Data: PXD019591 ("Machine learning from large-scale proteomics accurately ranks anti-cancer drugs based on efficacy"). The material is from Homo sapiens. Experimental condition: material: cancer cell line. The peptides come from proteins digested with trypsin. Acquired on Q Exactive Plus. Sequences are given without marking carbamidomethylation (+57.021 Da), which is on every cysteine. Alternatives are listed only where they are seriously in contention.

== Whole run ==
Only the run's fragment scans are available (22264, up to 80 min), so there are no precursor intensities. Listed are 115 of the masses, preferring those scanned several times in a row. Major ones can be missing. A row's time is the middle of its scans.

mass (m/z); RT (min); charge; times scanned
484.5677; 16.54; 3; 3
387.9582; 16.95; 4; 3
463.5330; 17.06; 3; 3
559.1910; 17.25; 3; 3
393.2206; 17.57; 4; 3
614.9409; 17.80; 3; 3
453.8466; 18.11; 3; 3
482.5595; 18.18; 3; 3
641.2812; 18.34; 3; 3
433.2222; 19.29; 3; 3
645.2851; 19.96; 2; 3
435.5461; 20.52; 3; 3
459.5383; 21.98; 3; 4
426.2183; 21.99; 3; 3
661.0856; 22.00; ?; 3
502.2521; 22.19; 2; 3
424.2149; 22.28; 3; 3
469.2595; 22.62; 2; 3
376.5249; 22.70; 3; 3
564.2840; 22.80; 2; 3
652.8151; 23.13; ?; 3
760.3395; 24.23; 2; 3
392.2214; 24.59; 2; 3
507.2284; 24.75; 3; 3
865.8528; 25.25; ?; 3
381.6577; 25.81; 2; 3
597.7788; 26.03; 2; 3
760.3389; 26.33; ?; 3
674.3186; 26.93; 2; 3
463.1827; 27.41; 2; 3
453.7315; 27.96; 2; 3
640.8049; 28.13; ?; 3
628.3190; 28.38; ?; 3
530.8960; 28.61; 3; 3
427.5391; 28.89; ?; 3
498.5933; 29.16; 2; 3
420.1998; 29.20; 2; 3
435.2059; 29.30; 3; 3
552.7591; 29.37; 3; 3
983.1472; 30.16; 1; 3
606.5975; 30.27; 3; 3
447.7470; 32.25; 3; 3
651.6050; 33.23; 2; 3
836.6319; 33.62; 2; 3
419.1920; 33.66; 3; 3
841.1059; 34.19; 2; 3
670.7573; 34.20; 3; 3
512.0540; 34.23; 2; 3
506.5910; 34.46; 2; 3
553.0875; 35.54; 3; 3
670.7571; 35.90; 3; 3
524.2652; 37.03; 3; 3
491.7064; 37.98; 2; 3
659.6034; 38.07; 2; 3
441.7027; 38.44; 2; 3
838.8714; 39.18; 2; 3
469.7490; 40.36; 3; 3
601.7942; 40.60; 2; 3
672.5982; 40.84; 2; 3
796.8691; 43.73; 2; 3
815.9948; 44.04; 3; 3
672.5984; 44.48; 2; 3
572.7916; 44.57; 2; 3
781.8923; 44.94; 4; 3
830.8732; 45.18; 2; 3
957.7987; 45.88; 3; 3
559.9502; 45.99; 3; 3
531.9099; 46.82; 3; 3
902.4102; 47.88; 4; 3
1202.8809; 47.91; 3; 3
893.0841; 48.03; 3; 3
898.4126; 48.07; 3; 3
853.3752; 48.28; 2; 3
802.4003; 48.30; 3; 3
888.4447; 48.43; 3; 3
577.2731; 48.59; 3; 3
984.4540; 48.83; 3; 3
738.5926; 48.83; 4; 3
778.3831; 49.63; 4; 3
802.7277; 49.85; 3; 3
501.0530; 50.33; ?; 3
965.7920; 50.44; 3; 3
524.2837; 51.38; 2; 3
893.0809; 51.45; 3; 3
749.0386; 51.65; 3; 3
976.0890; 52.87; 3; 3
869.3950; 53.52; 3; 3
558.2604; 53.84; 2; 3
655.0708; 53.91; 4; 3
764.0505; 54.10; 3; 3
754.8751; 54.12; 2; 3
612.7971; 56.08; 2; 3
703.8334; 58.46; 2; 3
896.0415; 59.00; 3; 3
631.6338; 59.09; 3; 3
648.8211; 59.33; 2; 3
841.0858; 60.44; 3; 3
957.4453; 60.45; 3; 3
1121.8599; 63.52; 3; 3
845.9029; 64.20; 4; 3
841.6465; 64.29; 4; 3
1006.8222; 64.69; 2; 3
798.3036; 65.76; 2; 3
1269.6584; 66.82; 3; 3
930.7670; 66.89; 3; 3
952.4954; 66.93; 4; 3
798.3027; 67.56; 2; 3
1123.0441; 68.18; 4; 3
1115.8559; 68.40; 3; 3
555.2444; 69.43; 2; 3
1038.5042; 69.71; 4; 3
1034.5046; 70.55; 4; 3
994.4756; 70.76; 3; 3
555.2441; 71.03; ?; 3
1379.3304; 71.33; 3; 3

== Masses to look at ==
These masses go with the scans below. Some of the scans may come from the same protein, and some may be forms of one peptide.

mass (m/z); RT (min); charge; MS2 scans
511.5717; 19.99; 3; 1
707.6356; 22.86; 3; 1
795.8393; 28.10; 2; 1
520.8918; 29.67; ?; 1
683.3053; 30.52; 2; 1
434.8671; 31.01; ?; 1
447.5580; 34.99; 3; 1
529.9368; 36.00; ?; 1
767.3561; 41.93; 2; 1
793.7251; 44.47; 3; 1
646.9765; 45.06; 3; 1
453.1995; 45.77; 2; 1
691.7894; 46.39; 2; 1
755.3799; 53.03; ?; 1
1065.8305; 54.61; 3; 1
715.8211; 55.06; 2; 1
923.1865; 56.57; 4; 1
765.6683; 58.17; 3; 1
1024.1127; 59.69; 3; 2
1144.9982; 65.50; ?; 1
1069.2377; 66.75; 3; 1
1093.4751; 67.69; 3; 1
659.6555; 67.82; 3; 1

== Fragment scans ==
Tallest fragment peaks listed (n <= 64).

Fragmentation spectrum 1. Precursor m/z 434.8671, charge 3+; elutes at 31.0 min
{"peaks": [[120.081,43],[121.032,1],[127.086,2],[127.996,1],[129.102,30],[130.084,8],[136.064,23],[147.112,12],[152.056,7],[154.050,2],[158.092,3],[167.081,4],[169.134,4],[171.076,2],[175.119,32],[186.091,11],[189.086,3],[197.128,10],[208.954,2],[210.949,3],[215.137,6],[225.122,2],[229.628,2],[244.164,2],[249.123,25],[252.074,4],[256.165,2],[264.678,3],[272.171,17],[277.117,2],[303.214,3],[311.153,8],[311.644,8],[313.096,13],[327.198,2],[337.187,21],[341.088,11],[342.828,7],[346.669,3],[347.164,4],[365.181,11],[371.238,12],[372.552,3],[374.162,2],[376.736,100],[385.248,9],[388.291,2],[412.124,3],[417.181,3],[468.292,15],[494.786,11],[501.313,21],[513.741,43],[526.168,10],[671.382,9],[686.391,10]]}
Fragment matches:
- 175.119: y1
- 303.214: y2
- 501.313: y4
- 686.391: y6
- 513.741: y8++
- 342.828: y8+++
- 277.117: b2
- 158.092: y1-NH3
- 249.123: a2
- 412.124: internal PY[Phospho]A
- 526.168: internal PY[Phospho]AN
- 120.081: imm F
Peptide: FEPY[Phospho]ANPTKR
Confidence: 0.98

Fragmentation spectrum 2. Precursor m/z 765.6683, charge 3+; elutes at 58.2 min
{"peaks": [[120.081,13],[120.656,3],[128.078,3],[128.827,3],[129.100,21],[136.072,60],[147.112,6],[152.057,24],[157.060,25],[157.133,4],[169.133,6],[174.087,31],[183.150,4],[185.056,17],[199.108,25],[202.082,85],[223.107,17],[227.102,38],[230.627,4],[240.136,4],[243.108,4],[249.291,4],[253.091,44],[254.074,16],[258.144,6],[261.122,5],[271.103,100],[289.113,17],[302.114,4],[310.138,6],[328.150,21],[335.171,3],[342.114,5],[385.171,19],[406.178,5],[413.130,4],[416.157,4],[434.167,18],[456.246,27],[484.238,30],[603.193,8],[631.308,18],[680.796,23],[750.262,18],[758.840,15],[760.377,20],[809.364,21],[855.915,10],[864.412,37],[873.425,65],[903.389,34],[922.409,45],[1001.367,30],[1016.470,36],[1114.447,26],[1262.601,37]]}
Fragment matches:
- 342.114: y2
- 603.193: y4
- 750.262: y5
- 1001.367: y7
- 1114.447: y8
- 680.796: y10++
- 758.840: y12++
- 809.364: y13++
- 922.409: y15++
- 202.082: b2
- 289.113: b3
- 903.389: y7-H3PO4
- 1016.470: y8-H3PO4
- 1262.601: y10-H3PO4
- 760.377: y13-H3PO4++
- 873.425: y15-H3PO4++
- 185.056: b2-NH3
- 271.103: b3-H2O
- 434.167: b4-H2O
- 174.087: a2
- 199.108: internal PE-CO
- 227.102: internal PE
- 240.136: internal TGV-H2O
- 258.144: internal TGV
- 261.122: internal YP
- 310.138: internal PET-H2O
- 328.150: internal PET
- 385.171: internal PETG
- 484.238: internal PETGV
- 631.308: internal PETGVF
- 120.081: imm F
Peptide: NSSYPETGVFVINHFTCRS[Phospho]
Confidence: 0.95

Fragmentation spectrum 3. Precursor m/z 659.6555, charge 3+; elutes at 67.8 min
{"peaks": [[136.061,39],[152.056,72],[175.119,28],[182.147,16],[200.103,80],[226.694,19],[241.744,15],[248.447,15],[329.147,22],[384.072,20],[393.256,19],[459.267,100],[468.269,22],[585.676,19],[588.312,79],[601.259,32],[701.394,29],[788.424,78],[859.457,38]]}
Fragment matches:
- 175.119: y1
- 459.267: y4
- 588.312: y5
- 701.394: y6
- 788.424: y7
- 859.457: y8
- 200.103: b2
- 329.147: b3
- 601.259: b6
Peptide: [Carbamyl]-GVESQGMLLCASIEGINR
Confidence: 0.90

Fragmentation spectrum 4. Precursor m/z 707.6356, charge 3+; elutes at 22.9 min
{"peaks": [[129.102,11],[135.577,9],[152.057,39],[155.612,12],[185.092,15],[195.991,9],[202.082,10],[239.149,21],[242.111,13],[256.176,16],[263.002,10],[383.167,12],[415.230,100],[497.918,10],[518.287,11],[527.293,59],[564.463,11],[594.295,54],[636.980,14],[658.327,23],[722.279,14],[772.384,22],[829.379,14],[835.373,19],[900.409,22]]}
Fragment matches:
- 518.287: y4
- 256.176: b2
- 722.279: b6
- 835.373: b7
- 129.102: y1-H2O
- 772.384: y7-H3PO4
- 239.149: b2-NH3
Peptide: VRPS[Phospho]SDLNNSTGQS[Phospho]PHHK
Confidence: 0.50
Alternative assignments: VRPSS[Phospho]DLNNSTGQS[Phospho]PHHK, 0.35
Same sequence; the site is what is uncertain.

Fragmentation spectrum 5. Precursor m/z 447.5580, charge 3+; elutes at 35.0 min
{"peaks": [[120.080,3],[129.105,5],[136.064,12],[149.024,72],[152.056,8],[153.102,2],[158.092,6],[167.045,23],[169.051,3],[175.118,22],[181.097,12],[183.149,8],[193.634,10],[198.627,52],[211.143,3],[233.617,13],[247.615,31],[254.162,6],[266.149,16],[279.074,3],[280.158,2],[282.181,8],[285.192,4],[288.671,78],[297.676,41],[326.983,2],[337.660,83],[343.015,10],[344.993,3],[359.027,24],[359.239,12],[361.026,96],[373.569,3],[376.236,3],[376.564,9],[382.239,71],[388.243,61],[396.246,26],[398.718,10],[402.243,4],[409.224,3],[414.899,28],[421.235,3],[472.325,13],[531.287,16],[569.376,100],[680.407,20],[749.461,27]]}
Fragment matches:
- 175.118: y1
- 359.239: y3
- 472.325: y4
- 569.376: y5
- 285.192: y5++
- 247.615: b3++
- 158.092: y1-NH3
- 749.461: y7-H3PO4
- 396.246: b3-H3PO4
- 198.627: b3-H3PO4++
- 337.660: b5-H3PO4++
- 414.899: precursor-H3PO4+++
- 282.181: internal PLA
Peptide: RRT[Phospho]PT[Phospho]PLALR
Confidence: 0.99

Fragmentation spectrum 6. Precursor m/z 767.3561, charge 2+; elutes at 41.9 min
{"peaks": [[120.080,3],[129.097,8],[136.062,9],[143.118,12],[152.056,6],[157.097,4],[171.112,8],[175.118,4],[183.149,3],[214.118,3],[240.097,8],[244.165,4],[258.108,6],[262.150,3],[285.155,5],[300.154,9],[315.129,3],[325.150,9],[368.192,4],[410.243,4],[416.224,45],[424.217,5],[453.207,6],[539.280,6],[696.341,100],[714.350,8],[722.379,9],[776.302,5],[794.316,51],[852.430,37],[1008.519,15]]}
Fragment matches:
- 175.118: y1
- 262.150: y2
- 416.224: y4
- 794.316: y8
- 171.112: b2
- 300.154: b3
- 696.341: y8-H3PO4
- 776.302: y8-H2O
- 852.430: y10-H3PO4
- 1008.519: y12-H3PO4
- 722.379: b8-H2O
- 143.118: a2
- 157.097: internal GV
- 214.118: internal GVG
- 240.097: internal EQ-H2O
- 258.108: internal EQ
- 285.155: internal QGV
- 315.129: internal EQG
Peptide: GIEQGVGVPGGS[Phospho]PGSR
Confidence: 0.99

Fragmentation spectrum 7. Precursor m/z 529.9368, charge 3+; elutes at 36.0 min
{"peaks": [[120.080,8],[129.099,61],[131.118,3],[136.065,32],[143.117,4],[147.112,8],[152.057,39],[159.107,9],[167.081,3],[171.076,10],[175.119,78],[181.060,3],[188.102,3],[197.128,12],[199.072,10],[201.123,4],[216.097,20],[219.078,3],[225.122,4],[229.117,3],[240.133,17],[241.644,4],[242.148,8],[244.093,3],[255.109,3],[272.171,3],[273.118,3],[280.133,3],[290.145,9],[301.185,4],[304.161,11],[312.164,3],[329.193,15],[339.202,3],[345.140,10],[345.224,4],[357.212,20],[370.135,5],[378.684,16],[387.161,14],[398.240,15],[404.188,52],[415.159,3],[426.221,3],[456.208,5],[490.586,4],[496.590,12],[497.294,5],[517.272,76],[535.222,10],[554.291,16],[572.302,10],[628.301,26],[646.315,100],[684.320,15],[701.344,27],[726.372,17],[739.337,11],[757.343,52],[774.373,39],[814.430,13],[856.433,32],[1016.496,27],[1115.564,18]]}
Fragment matches:
- 175.119: y1
- 290.145: y2
- 404.188: y3
- 517.272: y4
- 646.315: y5
- 774.373: y6
- 1016.496: y8
- 1115.564: y9
- 216.097: b2
- 345.140: b3
- 572.302: b5
- 701.344: b6
- 814.430: b7
- 273.118: y2-NH3
- 387.161: y3-NH3
- 628.301: y5-H2O
- 757.343: y6-NH3
- 378.684: y6-H2O++
- 199.072: b2-NH3
- 456.208: b4-NH3
- 554.291: b5-H2O
- 684.320: b6-NH3
- 188.102: a2
- 201.123: internal VE-CO
- 229.117: internal VE
- 242.148: internal LQ
- 244.093: internal NE
- 339.202: internal EKV-H2O
- 357.212: internal EKV
Peptide: TNEKVELQELNDR
Confidence: 0.99

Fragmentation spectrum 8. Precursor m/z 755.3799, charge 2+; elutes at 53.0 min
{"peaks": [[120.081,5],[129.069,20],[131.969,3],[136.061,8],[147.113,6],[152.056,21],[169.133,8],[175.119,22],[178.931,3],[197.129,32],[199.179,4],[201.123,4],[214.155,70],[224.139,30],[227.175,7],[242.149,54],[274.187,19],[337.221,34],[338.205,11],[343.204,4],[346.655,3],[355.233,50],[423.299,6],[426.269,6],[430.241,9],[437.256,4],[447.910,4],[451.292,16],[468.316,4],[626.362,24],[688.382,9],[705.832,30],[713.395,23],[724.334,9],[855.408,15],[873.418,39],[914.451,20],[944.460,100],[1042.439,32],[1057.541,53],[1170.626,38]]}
Fragment matches:
- 175.119: y1
- 274.187: y2
- 724.334: y6
- 1042.439: y9
- 242.149: b2
- 355.233: b3
- 468.316: b4
- 343.204: y3-H3PO4
- 430.241: y4-H3PO4
- 626.362: y6-H3PO4
- 713.395: y7-H3PO4
- 873.418: y8-H3PO4
- 944.460: y9-H3PO4
- 1057.541: y10-H3PO4
- 1170.626: y11-H3PO4
- 224.139: b2-H2O
- 337.221: b3-H2O
- 338.205: b3-NH3
- 451.292: b4-NH3
- 214.155: a2
- 169.133: internal PV-CO
- 197.129: internal PV
- 199.179: internal IL-CO
- 227.175: internal IL
Peptide: QILIACSPVSS[Phospho]VR
Confidence: 0.85
Alternative assignments: QILIACSPVS[Phospho]SVR, 0.15
Same sequence; the site is what is uncertain.

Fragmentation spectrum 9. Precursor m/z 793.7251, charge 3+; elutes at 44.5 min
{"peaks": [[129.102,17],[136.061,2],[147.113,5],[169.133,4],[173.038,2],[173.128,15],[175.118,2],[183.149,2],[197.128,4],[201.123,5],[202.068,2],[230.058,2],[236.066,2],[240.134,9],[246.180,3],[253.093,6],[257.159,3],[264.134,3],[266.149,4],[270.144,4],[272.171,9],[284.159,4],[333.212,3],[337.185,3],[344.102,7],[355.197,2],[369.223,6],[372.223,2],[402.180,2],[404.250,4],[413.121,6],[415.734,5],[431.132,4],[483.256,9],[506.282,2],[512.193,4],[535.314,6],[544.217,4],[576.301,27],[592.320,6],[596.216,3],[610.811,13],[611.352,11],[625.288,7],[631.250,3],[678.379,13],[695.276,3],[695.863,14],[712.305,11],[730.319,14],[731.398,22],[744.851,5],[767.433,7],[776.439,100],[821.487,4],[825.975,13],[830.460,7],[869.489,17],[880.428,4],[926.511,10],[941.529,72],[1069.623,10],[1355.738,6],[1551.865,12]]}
Fragment matches:
- 147.113: y1
- 246.180: y2
- 333.212: y3
- 404.250: y4
- 731.398: y7
- 941.529: y9
- 1069.623: y10
- 535.314: y10++
- 1355.738: y13
- 678.379: y13++
- 1551.865: y15
- 776.439: y15++
- 825.975: y16++
- 869.489: y17++
- 926.511: y18++
- 201.123: b2
- 129.102: y1-H2O
- 767.433: y15-H2O++
- 270.144: b3-H3PO4
- 544.217: b5-H3PO4
- 631.250: b6-H3PO4
- 730.319: b7-H3PO4
- 173.128: a2
- 169.133: internal VP-CO
- 197.128: internal VP
- 257.159: internal QK
- 266.149: internal SVP-H2O
- 284.159: internal SVP
- 355.197: internal PVSA
- 483.256: internal PVSAQ
- 611.352: internal PVSAQK
Peptide: SLS[Phospho]CNSVPVSAQKPLPTEASVK
Confidence: 0.90
Alternative assignments: S[Phospho]LSCNSVPVSAQKPLPTEASVK, 0.05
Same sequence; the site is what is uncertain.

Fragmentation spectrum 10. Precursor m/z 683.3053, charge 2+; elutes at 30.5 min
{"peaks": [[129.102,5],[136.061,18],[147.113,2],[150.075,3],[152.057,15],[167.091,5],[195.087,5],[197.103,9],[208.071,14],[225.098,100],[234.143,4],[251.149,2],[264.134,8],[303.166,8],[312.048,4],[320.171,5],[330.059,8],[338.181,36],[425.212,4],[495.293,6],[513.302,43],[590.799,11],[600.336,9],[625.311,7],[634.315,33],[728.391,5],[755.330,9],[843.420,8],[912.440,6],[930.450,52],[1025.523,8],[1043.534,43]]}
Fragment matches:
- 147.113: y1
- 234.143: y2
- 225.098: b2
- 338.181: b3
- 425.212: b4
- 755.330: b7
- 129.102: y1-H2O
- 303.166: y3-H3PO4
- 513.302: y5-H3PO4
- 600.336: y6-H3PO4
- 728.391: y7-H3PO4
- 843.420: y8-H3PO4
- 930.450: y9-H3PO4
- 1043.534: y10-H3PO4
- 590.799: y11-H3PO4++
- 320.171: b3-H2O
- 197.103: a2
- 634.315: precursor-H3PO4++
- 251.149: internal HI
Peptide: SHISDQSPLS[Phospho]SK
Confidence: 0.85
Alternative assignments: SHISDQSPLSS[Phospho]K, 0.10
Same sequence; the site is what is uncertain.

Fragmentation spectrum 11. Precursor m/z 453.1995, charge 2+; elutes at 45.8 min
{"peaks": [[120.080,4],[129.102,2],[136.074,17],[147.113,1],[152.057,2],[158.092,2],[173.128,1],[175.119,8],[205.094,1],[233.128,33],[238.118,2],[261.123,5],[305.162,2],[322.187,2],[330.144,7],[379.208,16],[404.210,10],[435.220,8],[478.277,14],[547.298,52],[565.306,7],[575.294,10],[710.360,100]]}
Fragment matches:
- 175.119: y1
- 322.187: y2
- 379.208: y3
- 478.277: y4
- 261.123: b2
- 158.092: y1-NH3
- 305.162: y2-NH3
- 547.298: y5-H3PO4
- 710.360: y6-H3PO4
- 330.144: b3-H3PO4
- 233.128: a2
- 404.210: precursor-H3PO4++
- 205.094: internal GF
- 120.080: imm F
- 136.074: imm Y
Peptide: PYS[Phospho]VGFR
Confidence: 0.99

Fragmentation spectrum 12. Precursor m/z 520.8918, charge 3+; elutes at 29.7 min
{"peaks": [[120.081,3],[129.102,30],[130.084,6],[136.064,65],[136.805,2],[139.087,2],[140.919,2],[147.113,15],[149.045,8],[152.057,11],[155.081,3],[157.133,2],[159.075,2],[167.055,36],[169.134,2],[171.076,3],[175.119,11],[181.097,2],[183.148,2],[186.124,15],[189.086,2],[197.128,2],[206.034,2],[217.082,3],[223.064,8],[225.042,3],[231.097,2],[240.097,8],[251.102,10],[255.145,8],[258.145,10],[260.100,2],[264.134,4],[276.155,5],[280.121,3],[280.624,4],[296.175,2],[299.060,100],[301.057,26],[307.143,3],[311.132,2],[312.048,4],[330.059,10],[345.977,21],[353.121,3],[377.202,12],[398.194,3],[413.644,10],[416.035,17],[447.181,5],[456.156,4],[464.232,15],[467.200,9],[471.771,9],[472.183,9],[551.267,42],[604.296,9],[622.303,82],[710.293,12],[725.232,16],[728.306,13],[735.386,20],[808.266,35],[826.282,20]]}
Fragment matches:
- 147.113: y1
- 276.155: y2
- 377.202: y3
- 464.232: y4
- 551.267: y5
- 622.303: y6
- 735.386: y7
- 186.124: b2
- 353.121: b3
- 725.232: b6
- 826.282: b7
- 413.644: b7++
- 129.102: y1-H2O
- 130.084: y1-NH3
- 258.145: y2-H2O
- 604.296: y6-H2O
- 255.145: b3-H3PO4
- 728.306: b7-H3PO4
- 808.266: b7-H2O
- 159.075: internal AS
- 171.076: internal ST-H2O
- 189.086: internal ST
- 217.082: internal DT
- 231.097: internal TE
Peptide: KGS[Phospho]PCDTLASSTEK
Confidence: 0.99

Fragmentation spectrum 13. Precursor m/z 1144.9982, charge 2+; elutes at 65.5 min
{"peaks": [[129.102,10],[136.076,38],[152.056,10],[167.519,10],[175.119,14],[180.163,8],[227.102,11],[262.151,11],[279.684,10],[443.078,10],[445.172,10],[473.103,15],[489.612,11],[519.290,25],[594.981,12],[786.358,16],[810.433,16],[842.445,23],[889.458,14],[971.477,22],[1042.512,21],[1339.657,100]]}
Fragment matches:
- 175.119: y1
- 262.151: y2
- 519.290: y5
- 842.445: y8
- 971.477: y9
- 1042.512: y10
- 1339.657: y13-H3PO4
- 136.076: imm Y
Peptide: ESYTEEIVS[Phospho]EAESHVSGISR
Confidence: 0.85

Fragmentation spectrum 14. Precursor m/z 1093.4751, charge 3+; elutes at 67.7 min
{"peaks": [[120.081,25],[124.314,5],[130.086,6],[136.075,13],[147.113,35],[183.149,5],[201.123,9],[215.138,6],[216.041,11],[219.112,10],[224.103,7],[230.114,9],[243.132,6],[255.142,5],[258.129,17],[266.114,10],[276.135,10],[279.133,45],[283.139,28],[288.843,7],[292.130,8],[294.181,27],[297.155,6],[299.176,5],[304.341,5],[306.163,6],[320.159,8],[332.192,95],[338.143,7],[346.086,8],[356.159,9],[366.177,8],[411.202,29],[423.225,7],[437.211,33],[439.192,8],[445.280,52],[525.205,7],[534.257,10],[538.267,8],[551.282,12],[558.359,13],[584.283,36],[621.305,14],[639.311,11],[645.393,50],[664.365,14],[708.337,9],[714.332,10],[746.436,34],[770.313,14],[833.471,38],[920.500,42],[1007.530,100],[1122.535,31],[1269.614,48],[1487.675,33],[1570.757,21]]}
Fragment matches:
- 147.113: y1
- 332.192: y3
- 445.280: y4
- 558.359: y5
- 645.393: y6
- 746.436: y7
- 833.471: y8
- 920.500: y9
- 1007.530: y10
- 219.112: b2
- 276.135: b3
- 439.192: b4
- 538.267: b5
- 639.311: b6
- 130.086: y1-NH3
- 621.305: b6-H2O
- 708.337: b7-H2O
- 411.202: a4
- 201.123: internal VT
- 215.138: internal EL-CO
- 243.132: internal EL
- 292.130: internal AGY
- 320.159: internal GYV
- 346.086: internal DDD
- 120.081: imm F
- 136.075: imm Y
Peptide: FAGYVTSIAAT[Phospho]ELEDDDDDYSSSTSLLGQK
Confidence: 0.45
Alternative assignments: FAGYVTS[Phospho]IAATELEDDDDDYSSSTSLLGQK, 0.30; FAGYVTSIAATELEDDDDDY[Phospho]SSSTSLLGQK, 0.05
Same sequence; the site is what is uncertain.

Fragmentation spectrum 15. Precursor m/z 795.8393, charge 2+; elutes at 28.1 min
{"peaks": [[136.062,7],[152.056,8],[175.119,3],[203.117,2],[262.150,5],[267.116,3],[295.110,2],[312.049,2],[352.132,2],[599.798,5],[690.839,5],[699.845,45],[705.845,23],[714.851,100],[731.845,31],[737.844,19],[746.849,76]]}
Fragment matches:
- 175.119: y1
- 262.150: y2
- 295.110: b2
- 352.132: b3
- 599.798: y13-H3PO4++
- 267.116: a2
- 746.849: precursor-H3PO4++
Peptide: M[Oxidation]FGGPGTASRPSS[Phospho]SR
Confidence: 0.30
Alternative assignments: M[Oxidation]FGGPGTAS[Phospho]RPSSSR, 0.25; M[Oxidation]FGGPGTASRPS[Phospho]SSR, 0.20; M[Oxidation]FGGPGT[Phospho]ASRPSSSR, 0.10
Same sequence; the site is what is uncertain.

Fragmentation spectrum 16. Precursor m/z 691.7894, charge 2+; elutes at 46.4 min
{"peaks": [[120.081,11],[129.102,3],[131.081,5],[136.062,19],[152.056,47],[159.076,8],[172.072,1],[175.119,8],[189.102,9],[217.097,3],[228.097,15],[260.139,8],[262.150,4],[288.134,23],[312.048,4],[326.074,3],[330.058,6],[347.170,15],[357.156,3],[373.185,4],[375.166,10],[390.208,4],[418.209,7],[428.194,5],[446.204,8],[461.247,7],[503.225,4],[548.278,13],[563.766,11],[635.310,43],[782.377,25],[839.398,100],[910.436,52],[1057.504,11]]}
Fragment matches:
- 175.119: y1
- 262.150: y2
- 390.208: y3
- 461.247: y4
- 548.278: y5
- 635.310: y6
- 782.377: y7
- 839.398: y8
- 910.436: y9
- 1057.504: y10
- 159.076: b2
- 326.074: b3
- 373.185: y3-NH3
- 563.766: y11-H3PO4++
- 228.097: b3-H3PO4
- 375.166: b4-H3PO4
- 446.204: b5-H3PO4
- 503.225: b6-H3PO4
- 131.081: a2
- 120.081: imm F
Peptide: SAS[Phospho]FAGFSSAQSR
Confidence: 0.98

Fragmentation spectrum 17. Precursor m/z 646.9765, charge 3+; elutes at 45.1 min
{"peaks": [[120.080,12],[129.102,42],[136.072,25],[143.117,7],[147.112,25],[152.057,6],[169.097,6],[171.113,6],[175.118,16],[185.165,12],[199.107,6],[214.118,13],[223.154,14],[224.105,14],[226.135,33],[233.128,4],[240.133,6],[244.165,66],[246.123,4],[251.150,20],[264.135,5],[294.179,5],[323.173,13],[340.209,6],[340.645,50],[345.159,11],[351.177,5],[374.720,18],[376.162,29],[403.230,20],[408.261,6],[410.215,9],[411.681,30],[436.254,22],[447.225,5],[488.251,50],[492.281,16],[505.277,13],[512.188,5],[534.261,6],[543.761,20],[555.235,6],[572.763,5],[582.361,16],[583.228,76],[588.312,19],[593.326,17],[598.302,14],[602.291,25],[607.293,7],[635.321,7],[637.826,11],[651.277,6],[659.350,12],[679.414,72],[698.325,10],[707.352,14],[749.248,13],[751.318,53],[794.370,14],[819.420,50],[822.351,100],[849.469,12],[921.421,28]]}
Fragment matches: no assignments
Peptide: no confident match

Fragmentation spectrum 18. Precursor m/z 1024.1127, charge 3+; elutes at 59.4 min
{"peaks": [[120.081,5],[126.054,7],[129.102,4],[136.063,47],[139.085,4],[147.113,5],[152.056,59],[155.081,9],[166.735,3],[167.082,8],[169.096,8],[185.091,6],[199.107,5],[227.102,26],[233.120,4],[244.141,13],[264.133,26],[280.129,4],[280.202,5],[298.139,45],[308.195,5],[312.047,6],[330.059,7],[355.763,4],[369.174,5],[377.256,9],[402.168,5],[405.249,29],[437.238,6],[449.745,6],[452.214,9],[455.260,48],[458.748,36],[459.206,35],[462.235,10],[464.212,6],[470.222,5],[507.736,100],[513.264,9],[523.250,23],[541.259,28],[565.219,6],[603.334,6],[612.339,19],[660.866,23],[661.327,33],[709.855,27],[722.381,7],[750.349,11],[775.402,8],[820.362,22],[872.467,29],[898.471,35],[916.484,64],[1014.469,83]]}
Fragment matches:
- 147.113: y1
- 455.260: y5
- 820.362: y8
- 459.206: y9++
- 1014.469: y10
- 507.736: y10++
- 661.327: y13++
- 709.855: y14++
- 470.222: b5
- 541.259: b6
- 129.102: y1-H2O
- 722.381: y8-H3PO4
- 402.168: y8-NH3++
- 916.484: y10-H3PO4
- 458.748: y10-H3PO4++
- 612.339: y13-H3PO4++
- 660.866: y14-H3PO4++
- 155.081: b2-H2O
- 452.214: b5-H2O
- 523.250: b6-H2O
- 513.264: a6
- 167.082: internal PS-H2O
- 169.096: internal AP
- 185.091: internal PS
- 199.107: internal PT
- 227.102: internal PE
- 280.129: internal APE-H2O
- 298.139: internal APE
- 308.195: internal PPL
- 369.174: internal APEA
- 405.249: internal PPPL
Peptide: ATAPEAPS[Phospho]PPSADVNS[Phospho]PPPLPPPTS[Phospho]PGGPK
Confidence: 0.50
Alternative assignments: ATAPEAPSPPS[Phospho]ADVNS[Phospho]PPPLPPPTS[Phospho]PGGPK, 0.20; ATAPEAPS[Phospho]PPS[Phospho]ADVNSPPPLPPPTS[Phospho]PGGPK, 0.15
Same sequence; the site is what is uncertain.

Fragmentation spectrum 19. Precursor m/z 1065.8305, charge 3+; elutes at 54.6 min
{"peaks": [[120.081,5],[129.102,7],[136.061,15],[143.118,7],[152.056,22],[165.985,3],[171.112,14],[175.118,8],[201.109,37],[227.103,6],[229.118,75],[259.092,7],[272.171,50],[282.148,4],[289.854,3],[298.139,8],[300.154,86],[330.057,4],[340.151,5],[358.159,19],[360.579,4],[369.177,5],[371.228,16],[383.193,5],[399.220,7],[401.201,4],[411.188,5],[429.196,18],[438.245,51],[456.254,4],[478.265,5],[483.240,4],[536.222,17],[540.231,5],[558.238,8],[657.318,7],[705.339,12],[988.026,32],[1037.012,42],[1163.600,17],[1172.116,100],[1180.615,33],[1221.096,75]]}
Fragment matches:
- 175.118: y1
- 272.171: y2
- 536.222: y4
- 229.118: b2
- 300.154: b3
- 399.220: b4
- 438.245: y4-H3PO4
- 705.339: y13-H3PO4++
- 1037.012: y20-H3PO4++
- 1221.096: y24-H3PO4++
- 282.148: b3-H2O
- 371.228: a4
- 143.118: internal AV-CO
- 171.112: internal AV
- 227.103: internal EP
- 259.092: internal EE
- 298.139: internal PEA
- 340.151: internal VEE-H2O
- 358.159: internal VEE
- 369.177: internal PEAA
- 429.196: internal EAVE
Peptide: VEAVEEPEAAPILGPGEPGPQAPSRT[Phospho]PS[Phospho]PR
Confidence: 0.70
Alternative assignments: VEAVEEPEAAPILGPGEPGPQAPS[Phospho]RTPS[Phospho]PR, 0.15
Same sequence; the site is what is uncertain.

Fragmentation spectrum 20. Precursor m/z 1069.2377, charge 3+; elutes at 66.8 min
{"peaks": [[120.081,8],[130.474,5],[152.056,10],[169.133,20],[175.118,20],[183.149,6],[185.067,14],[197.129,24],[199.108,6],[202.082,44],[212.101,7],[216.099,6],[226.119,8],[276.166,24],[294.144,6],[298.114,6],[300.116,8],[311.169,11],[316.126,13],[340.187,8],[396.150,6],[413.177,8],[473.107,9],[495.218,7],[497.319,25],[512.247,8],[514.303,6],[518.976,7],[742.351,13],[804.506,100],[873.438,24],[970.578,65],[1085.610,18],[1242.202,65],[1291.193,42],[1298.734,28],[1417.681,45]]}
Fragment matches:
- 175.118: y1
- 497.319: y4
- 804.506: y7
- 1291.193: y24++
- 202.082: b2
- 316.126: b3
- 413.177: b4
- 512.247: b5
- 970.578: y9-H3PO4
- 1085.610: y21-H3PO4++
- 1242.202: y24-H3PO4++
- 1298.734: y25-H3PO4++
- 298.114: b3-H2O
- 396.150: b4-NH3
- 495.218: b5-NH3
- 169.133: internal PV-CO
- 197.129: internal PV
- 216.099: internal SQ
- 311.169: internal NPV
Peptide: NSNPVIAELSQAINSGTLLSKPS[Phospho]PPLPPKR
Confidence: 0.90

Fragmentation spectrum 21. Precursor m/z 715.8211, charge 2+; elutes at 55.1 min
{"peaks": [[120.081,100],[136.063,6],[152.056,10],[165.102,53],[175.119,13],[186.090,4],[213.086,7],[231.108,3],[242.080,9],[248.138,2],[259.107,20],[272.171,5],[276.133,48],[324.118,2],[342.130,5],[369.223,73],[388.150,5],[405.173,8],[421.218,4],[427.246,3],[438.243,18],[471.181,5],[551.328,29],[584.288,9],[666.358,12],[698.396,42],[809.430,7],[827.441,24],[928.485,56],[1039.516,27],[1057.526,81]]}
Fragment matches:
- 175.119: y1
- 272.171: y2
- 369.223: y3
- 276.133: b2
- 405.173: b3
- 438.243: y4-H3PO4
- 551.328: y5-H3PO4
- 698.396: y6-H3PO4
- 827.441: y7-H3PO4
- 928.485: y8-H3PO4
- 1057.526: y9-H3PO4
- 259.107: b2-NH3
- 388.150: b3-NH3
- 248.138: a2
- 120.081: imm F
Peptide: FQETEFLS[Phospho]PPR
Confidence: 0.99

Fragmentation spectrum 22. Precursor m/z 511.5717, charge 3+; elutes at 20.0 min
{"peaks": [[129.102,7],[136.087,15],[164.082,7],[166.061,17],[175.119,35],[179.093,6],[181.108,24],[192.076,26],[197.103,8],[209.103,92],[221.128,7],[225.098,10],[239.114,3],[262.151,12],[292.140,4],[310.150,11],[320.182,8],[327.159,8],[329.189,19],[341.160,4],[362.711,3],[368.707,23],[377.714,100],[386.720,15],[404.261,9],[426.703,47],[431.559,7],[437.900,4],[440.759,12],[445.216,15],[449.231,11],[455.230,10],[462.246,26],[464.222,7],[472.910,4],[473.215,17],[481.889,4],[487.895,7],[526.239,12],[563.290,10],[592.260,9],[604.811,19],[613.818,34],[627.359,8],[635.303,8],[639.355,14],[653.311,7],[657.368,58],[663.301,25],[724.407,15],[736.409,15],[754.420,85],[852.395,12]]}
Fragment matches:
- 175.119: y1
- 404.261: y3
- 852.395: y7
- 426.703: y7++
- 487.895: y12+++
- 209.103: b2
- 310.150: b3
- 341.160: b6++
- 657.368: y6-H3PO4
- 329.189: y6-H3PO4++
- 754.420: y7-H3PO4
- 377.714: y7-H3PO4++
- 563.290: y10-H3PO4++
- 613.818: y11-H3PO4++
- 292.140: b3-H2O
- 526.239: b5-H2O
- 663.301: b6-H2O
- 181.108: a2
- 197.103: internal SH-CO
- 225.098: internal SH
- 239.114: internal HT
- 473.215: internal HTFS
Peptide: AHTFSHPPSS[Phospho]TKR
Confidence: 0.55
Alternative assignments: AHTFSHPPS[Phospho]STKR, 0.45
Same sequence; the site is what is uncertain.

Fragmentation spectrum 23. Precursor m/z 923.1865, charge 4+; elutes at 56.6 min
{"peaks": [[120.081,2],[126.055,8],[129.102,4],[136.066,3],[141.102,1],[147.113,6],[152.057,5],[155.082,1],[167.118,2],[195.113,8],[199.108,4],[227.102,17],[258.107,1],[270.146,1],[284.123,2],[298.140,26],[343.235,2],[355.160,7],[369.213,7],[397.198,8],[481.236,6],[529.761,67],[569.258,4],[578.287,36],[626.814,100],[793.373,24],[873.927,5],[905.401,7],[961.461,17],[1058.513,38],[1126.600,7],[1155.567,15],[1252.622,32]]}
Fragment matches:
- 147.113: y1
- 793.373: y7
- 961.461: y9
- 481.236: y9++
- 1058.513: y10
- 529.761: y10++
- 1155.567: y11
- 578.287: y11++
- 1252.622: y12
- 626.814: y12++
- 569.258: b6
- 129.102: y1-H2O
- 905.401: b9-H2O
- 155.082: internal GP
- 167.118: internal PP-CO
- 195.113: internal PP
- 199.108: internal PE-CO
- 227.102: internal PE
- 258.107: internal QE
- 284.123: internal GPE
- 298.140: internal APE
- 355.160: internal EPQ
Peptide: DGLGPEPQEPPPGPPPS[Phospho]PAAAPEAVPPPPAPPSYSDK via the M+2 peak
Confidence: 0.60

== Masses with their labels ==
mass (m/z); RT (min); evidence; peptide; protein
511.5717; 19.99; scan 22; AHTFSHPPSS[Phospho]TKR (site uncertain); TBC1D4
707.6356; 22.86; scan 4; VRPS[Phospho]SDLNNSTGQS[Phospho]PHHK (site uncertain); MARK3
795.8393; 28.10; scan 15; M[Oxidation]FGGPGTASRPSS[Phospho]SR (site uncertain); VIM
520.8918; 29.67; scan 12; KGS[Phospho]PCDTLASSTEK; NCOA1
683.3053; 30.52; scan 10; SHISDQSPLS[Phospho]SK (site uncertain); TMPO
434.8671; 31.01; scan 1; FEPY[Phospho]ANPTKR; HNRNPM
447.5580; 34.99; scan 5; RRT[Phospho]PT[Phospho]PLALR; ANK1
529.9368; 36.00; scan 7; TNEKVELQELNDR; VIM (or a close relative)
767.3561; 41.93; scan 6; GIEQGVGVPGGS[Phospho]PGSR; UNC13D
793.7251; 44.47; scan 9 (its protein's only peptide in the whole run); SLS[Phospho]CNSVPVSAQKPLPTEASVK (site uncertain); HDC (rests on one peptide)
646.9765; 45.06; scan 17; unknown; -
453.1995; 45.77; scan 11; PYS[Phospho]VGFR; ANK1
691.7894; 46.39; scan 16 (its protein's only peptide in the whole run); SAS[Phospho]FAGFSSAQSR; RIPOR3 (rests on one peptide)
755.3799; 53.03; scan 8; QILIACSPVSS[Phospho]VR (site uncertain); DNTTIP2
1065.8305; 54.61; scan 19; VEAVEEPEAAPILGPGEPGPQAPSRT[Phospho]PS[Phospho]PR (site uncertain); ZFPM1
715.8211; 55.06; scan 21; FQETEFLS[Phospho]PPR; TMPO
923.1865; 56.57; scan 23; DGLGPEPQEPPPGPPPS[Phospho]PAAAPEAVPPPPAPPSYSDK via the M+2 peak (uncertain); ZFPM1, if the peptide is right
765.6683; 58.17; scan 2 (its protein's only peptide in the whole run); NSSYPETGVFVINHFTCRS[Phospho]; CDK17 (rests on one peptide)
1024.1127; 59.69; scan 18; ATAPEAPS[Phospho]PPSADVNS[Phospho]PPPLPPPTS[Phospho]PGGPK (site uncertain); ZFPM1
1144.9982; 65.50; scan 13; ESYTEEIVS[Phospho]EAESHVSGISR; DNTTIP2
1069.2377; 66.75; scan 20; NSNPVIAELSQAINSGTLLSKPS[Phospho]PPLPPKR; PHACTR4
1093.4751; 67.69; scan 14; FAGYVTSIAAT[Phospho]ELEDDDDDYSSSTSLLGQK (site uncertain); SF3B1
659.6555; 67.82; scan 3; [Carbamyl]-GVESQGMLLCASIEGINR; YARS1

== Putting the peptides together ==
- Scans 5 and 11: 2 peptides of Ankyrin-1 (ANK1, P16157). These scans cover residues 2-8 and 1376-1385 of its 1881 residues.
- Scans 7 and 15: 2 peptides of Vimentin (VIM, P08670). These scans cover residues 14-28 and 101-113 of its 466 residues. 1 of the peptides could also come from a close relative.
- Scans 8 and 13: 2 peptides of Deoxynucleotidyltransferase terminal-interacting protein 2 (DNTTIP2, Q5QJE6). These scans cover residues 111-123 and 133-152 of its 756 residues.
- Scans 10 and 21: 2 peptides of Lamina-associated polypeptide 2, isoform alpha (TMPO, P42166). These scans cover residues 345-356 and 417-427 of its 694 residues.
- Scans 18 and 19: 2 peptides of Zinc finger protein ZFPM1 (ZFPM1, Q8IX07). These scans cover residues 37-66 and 464-493 of its 1006 residues. Scan 23 may belong here too.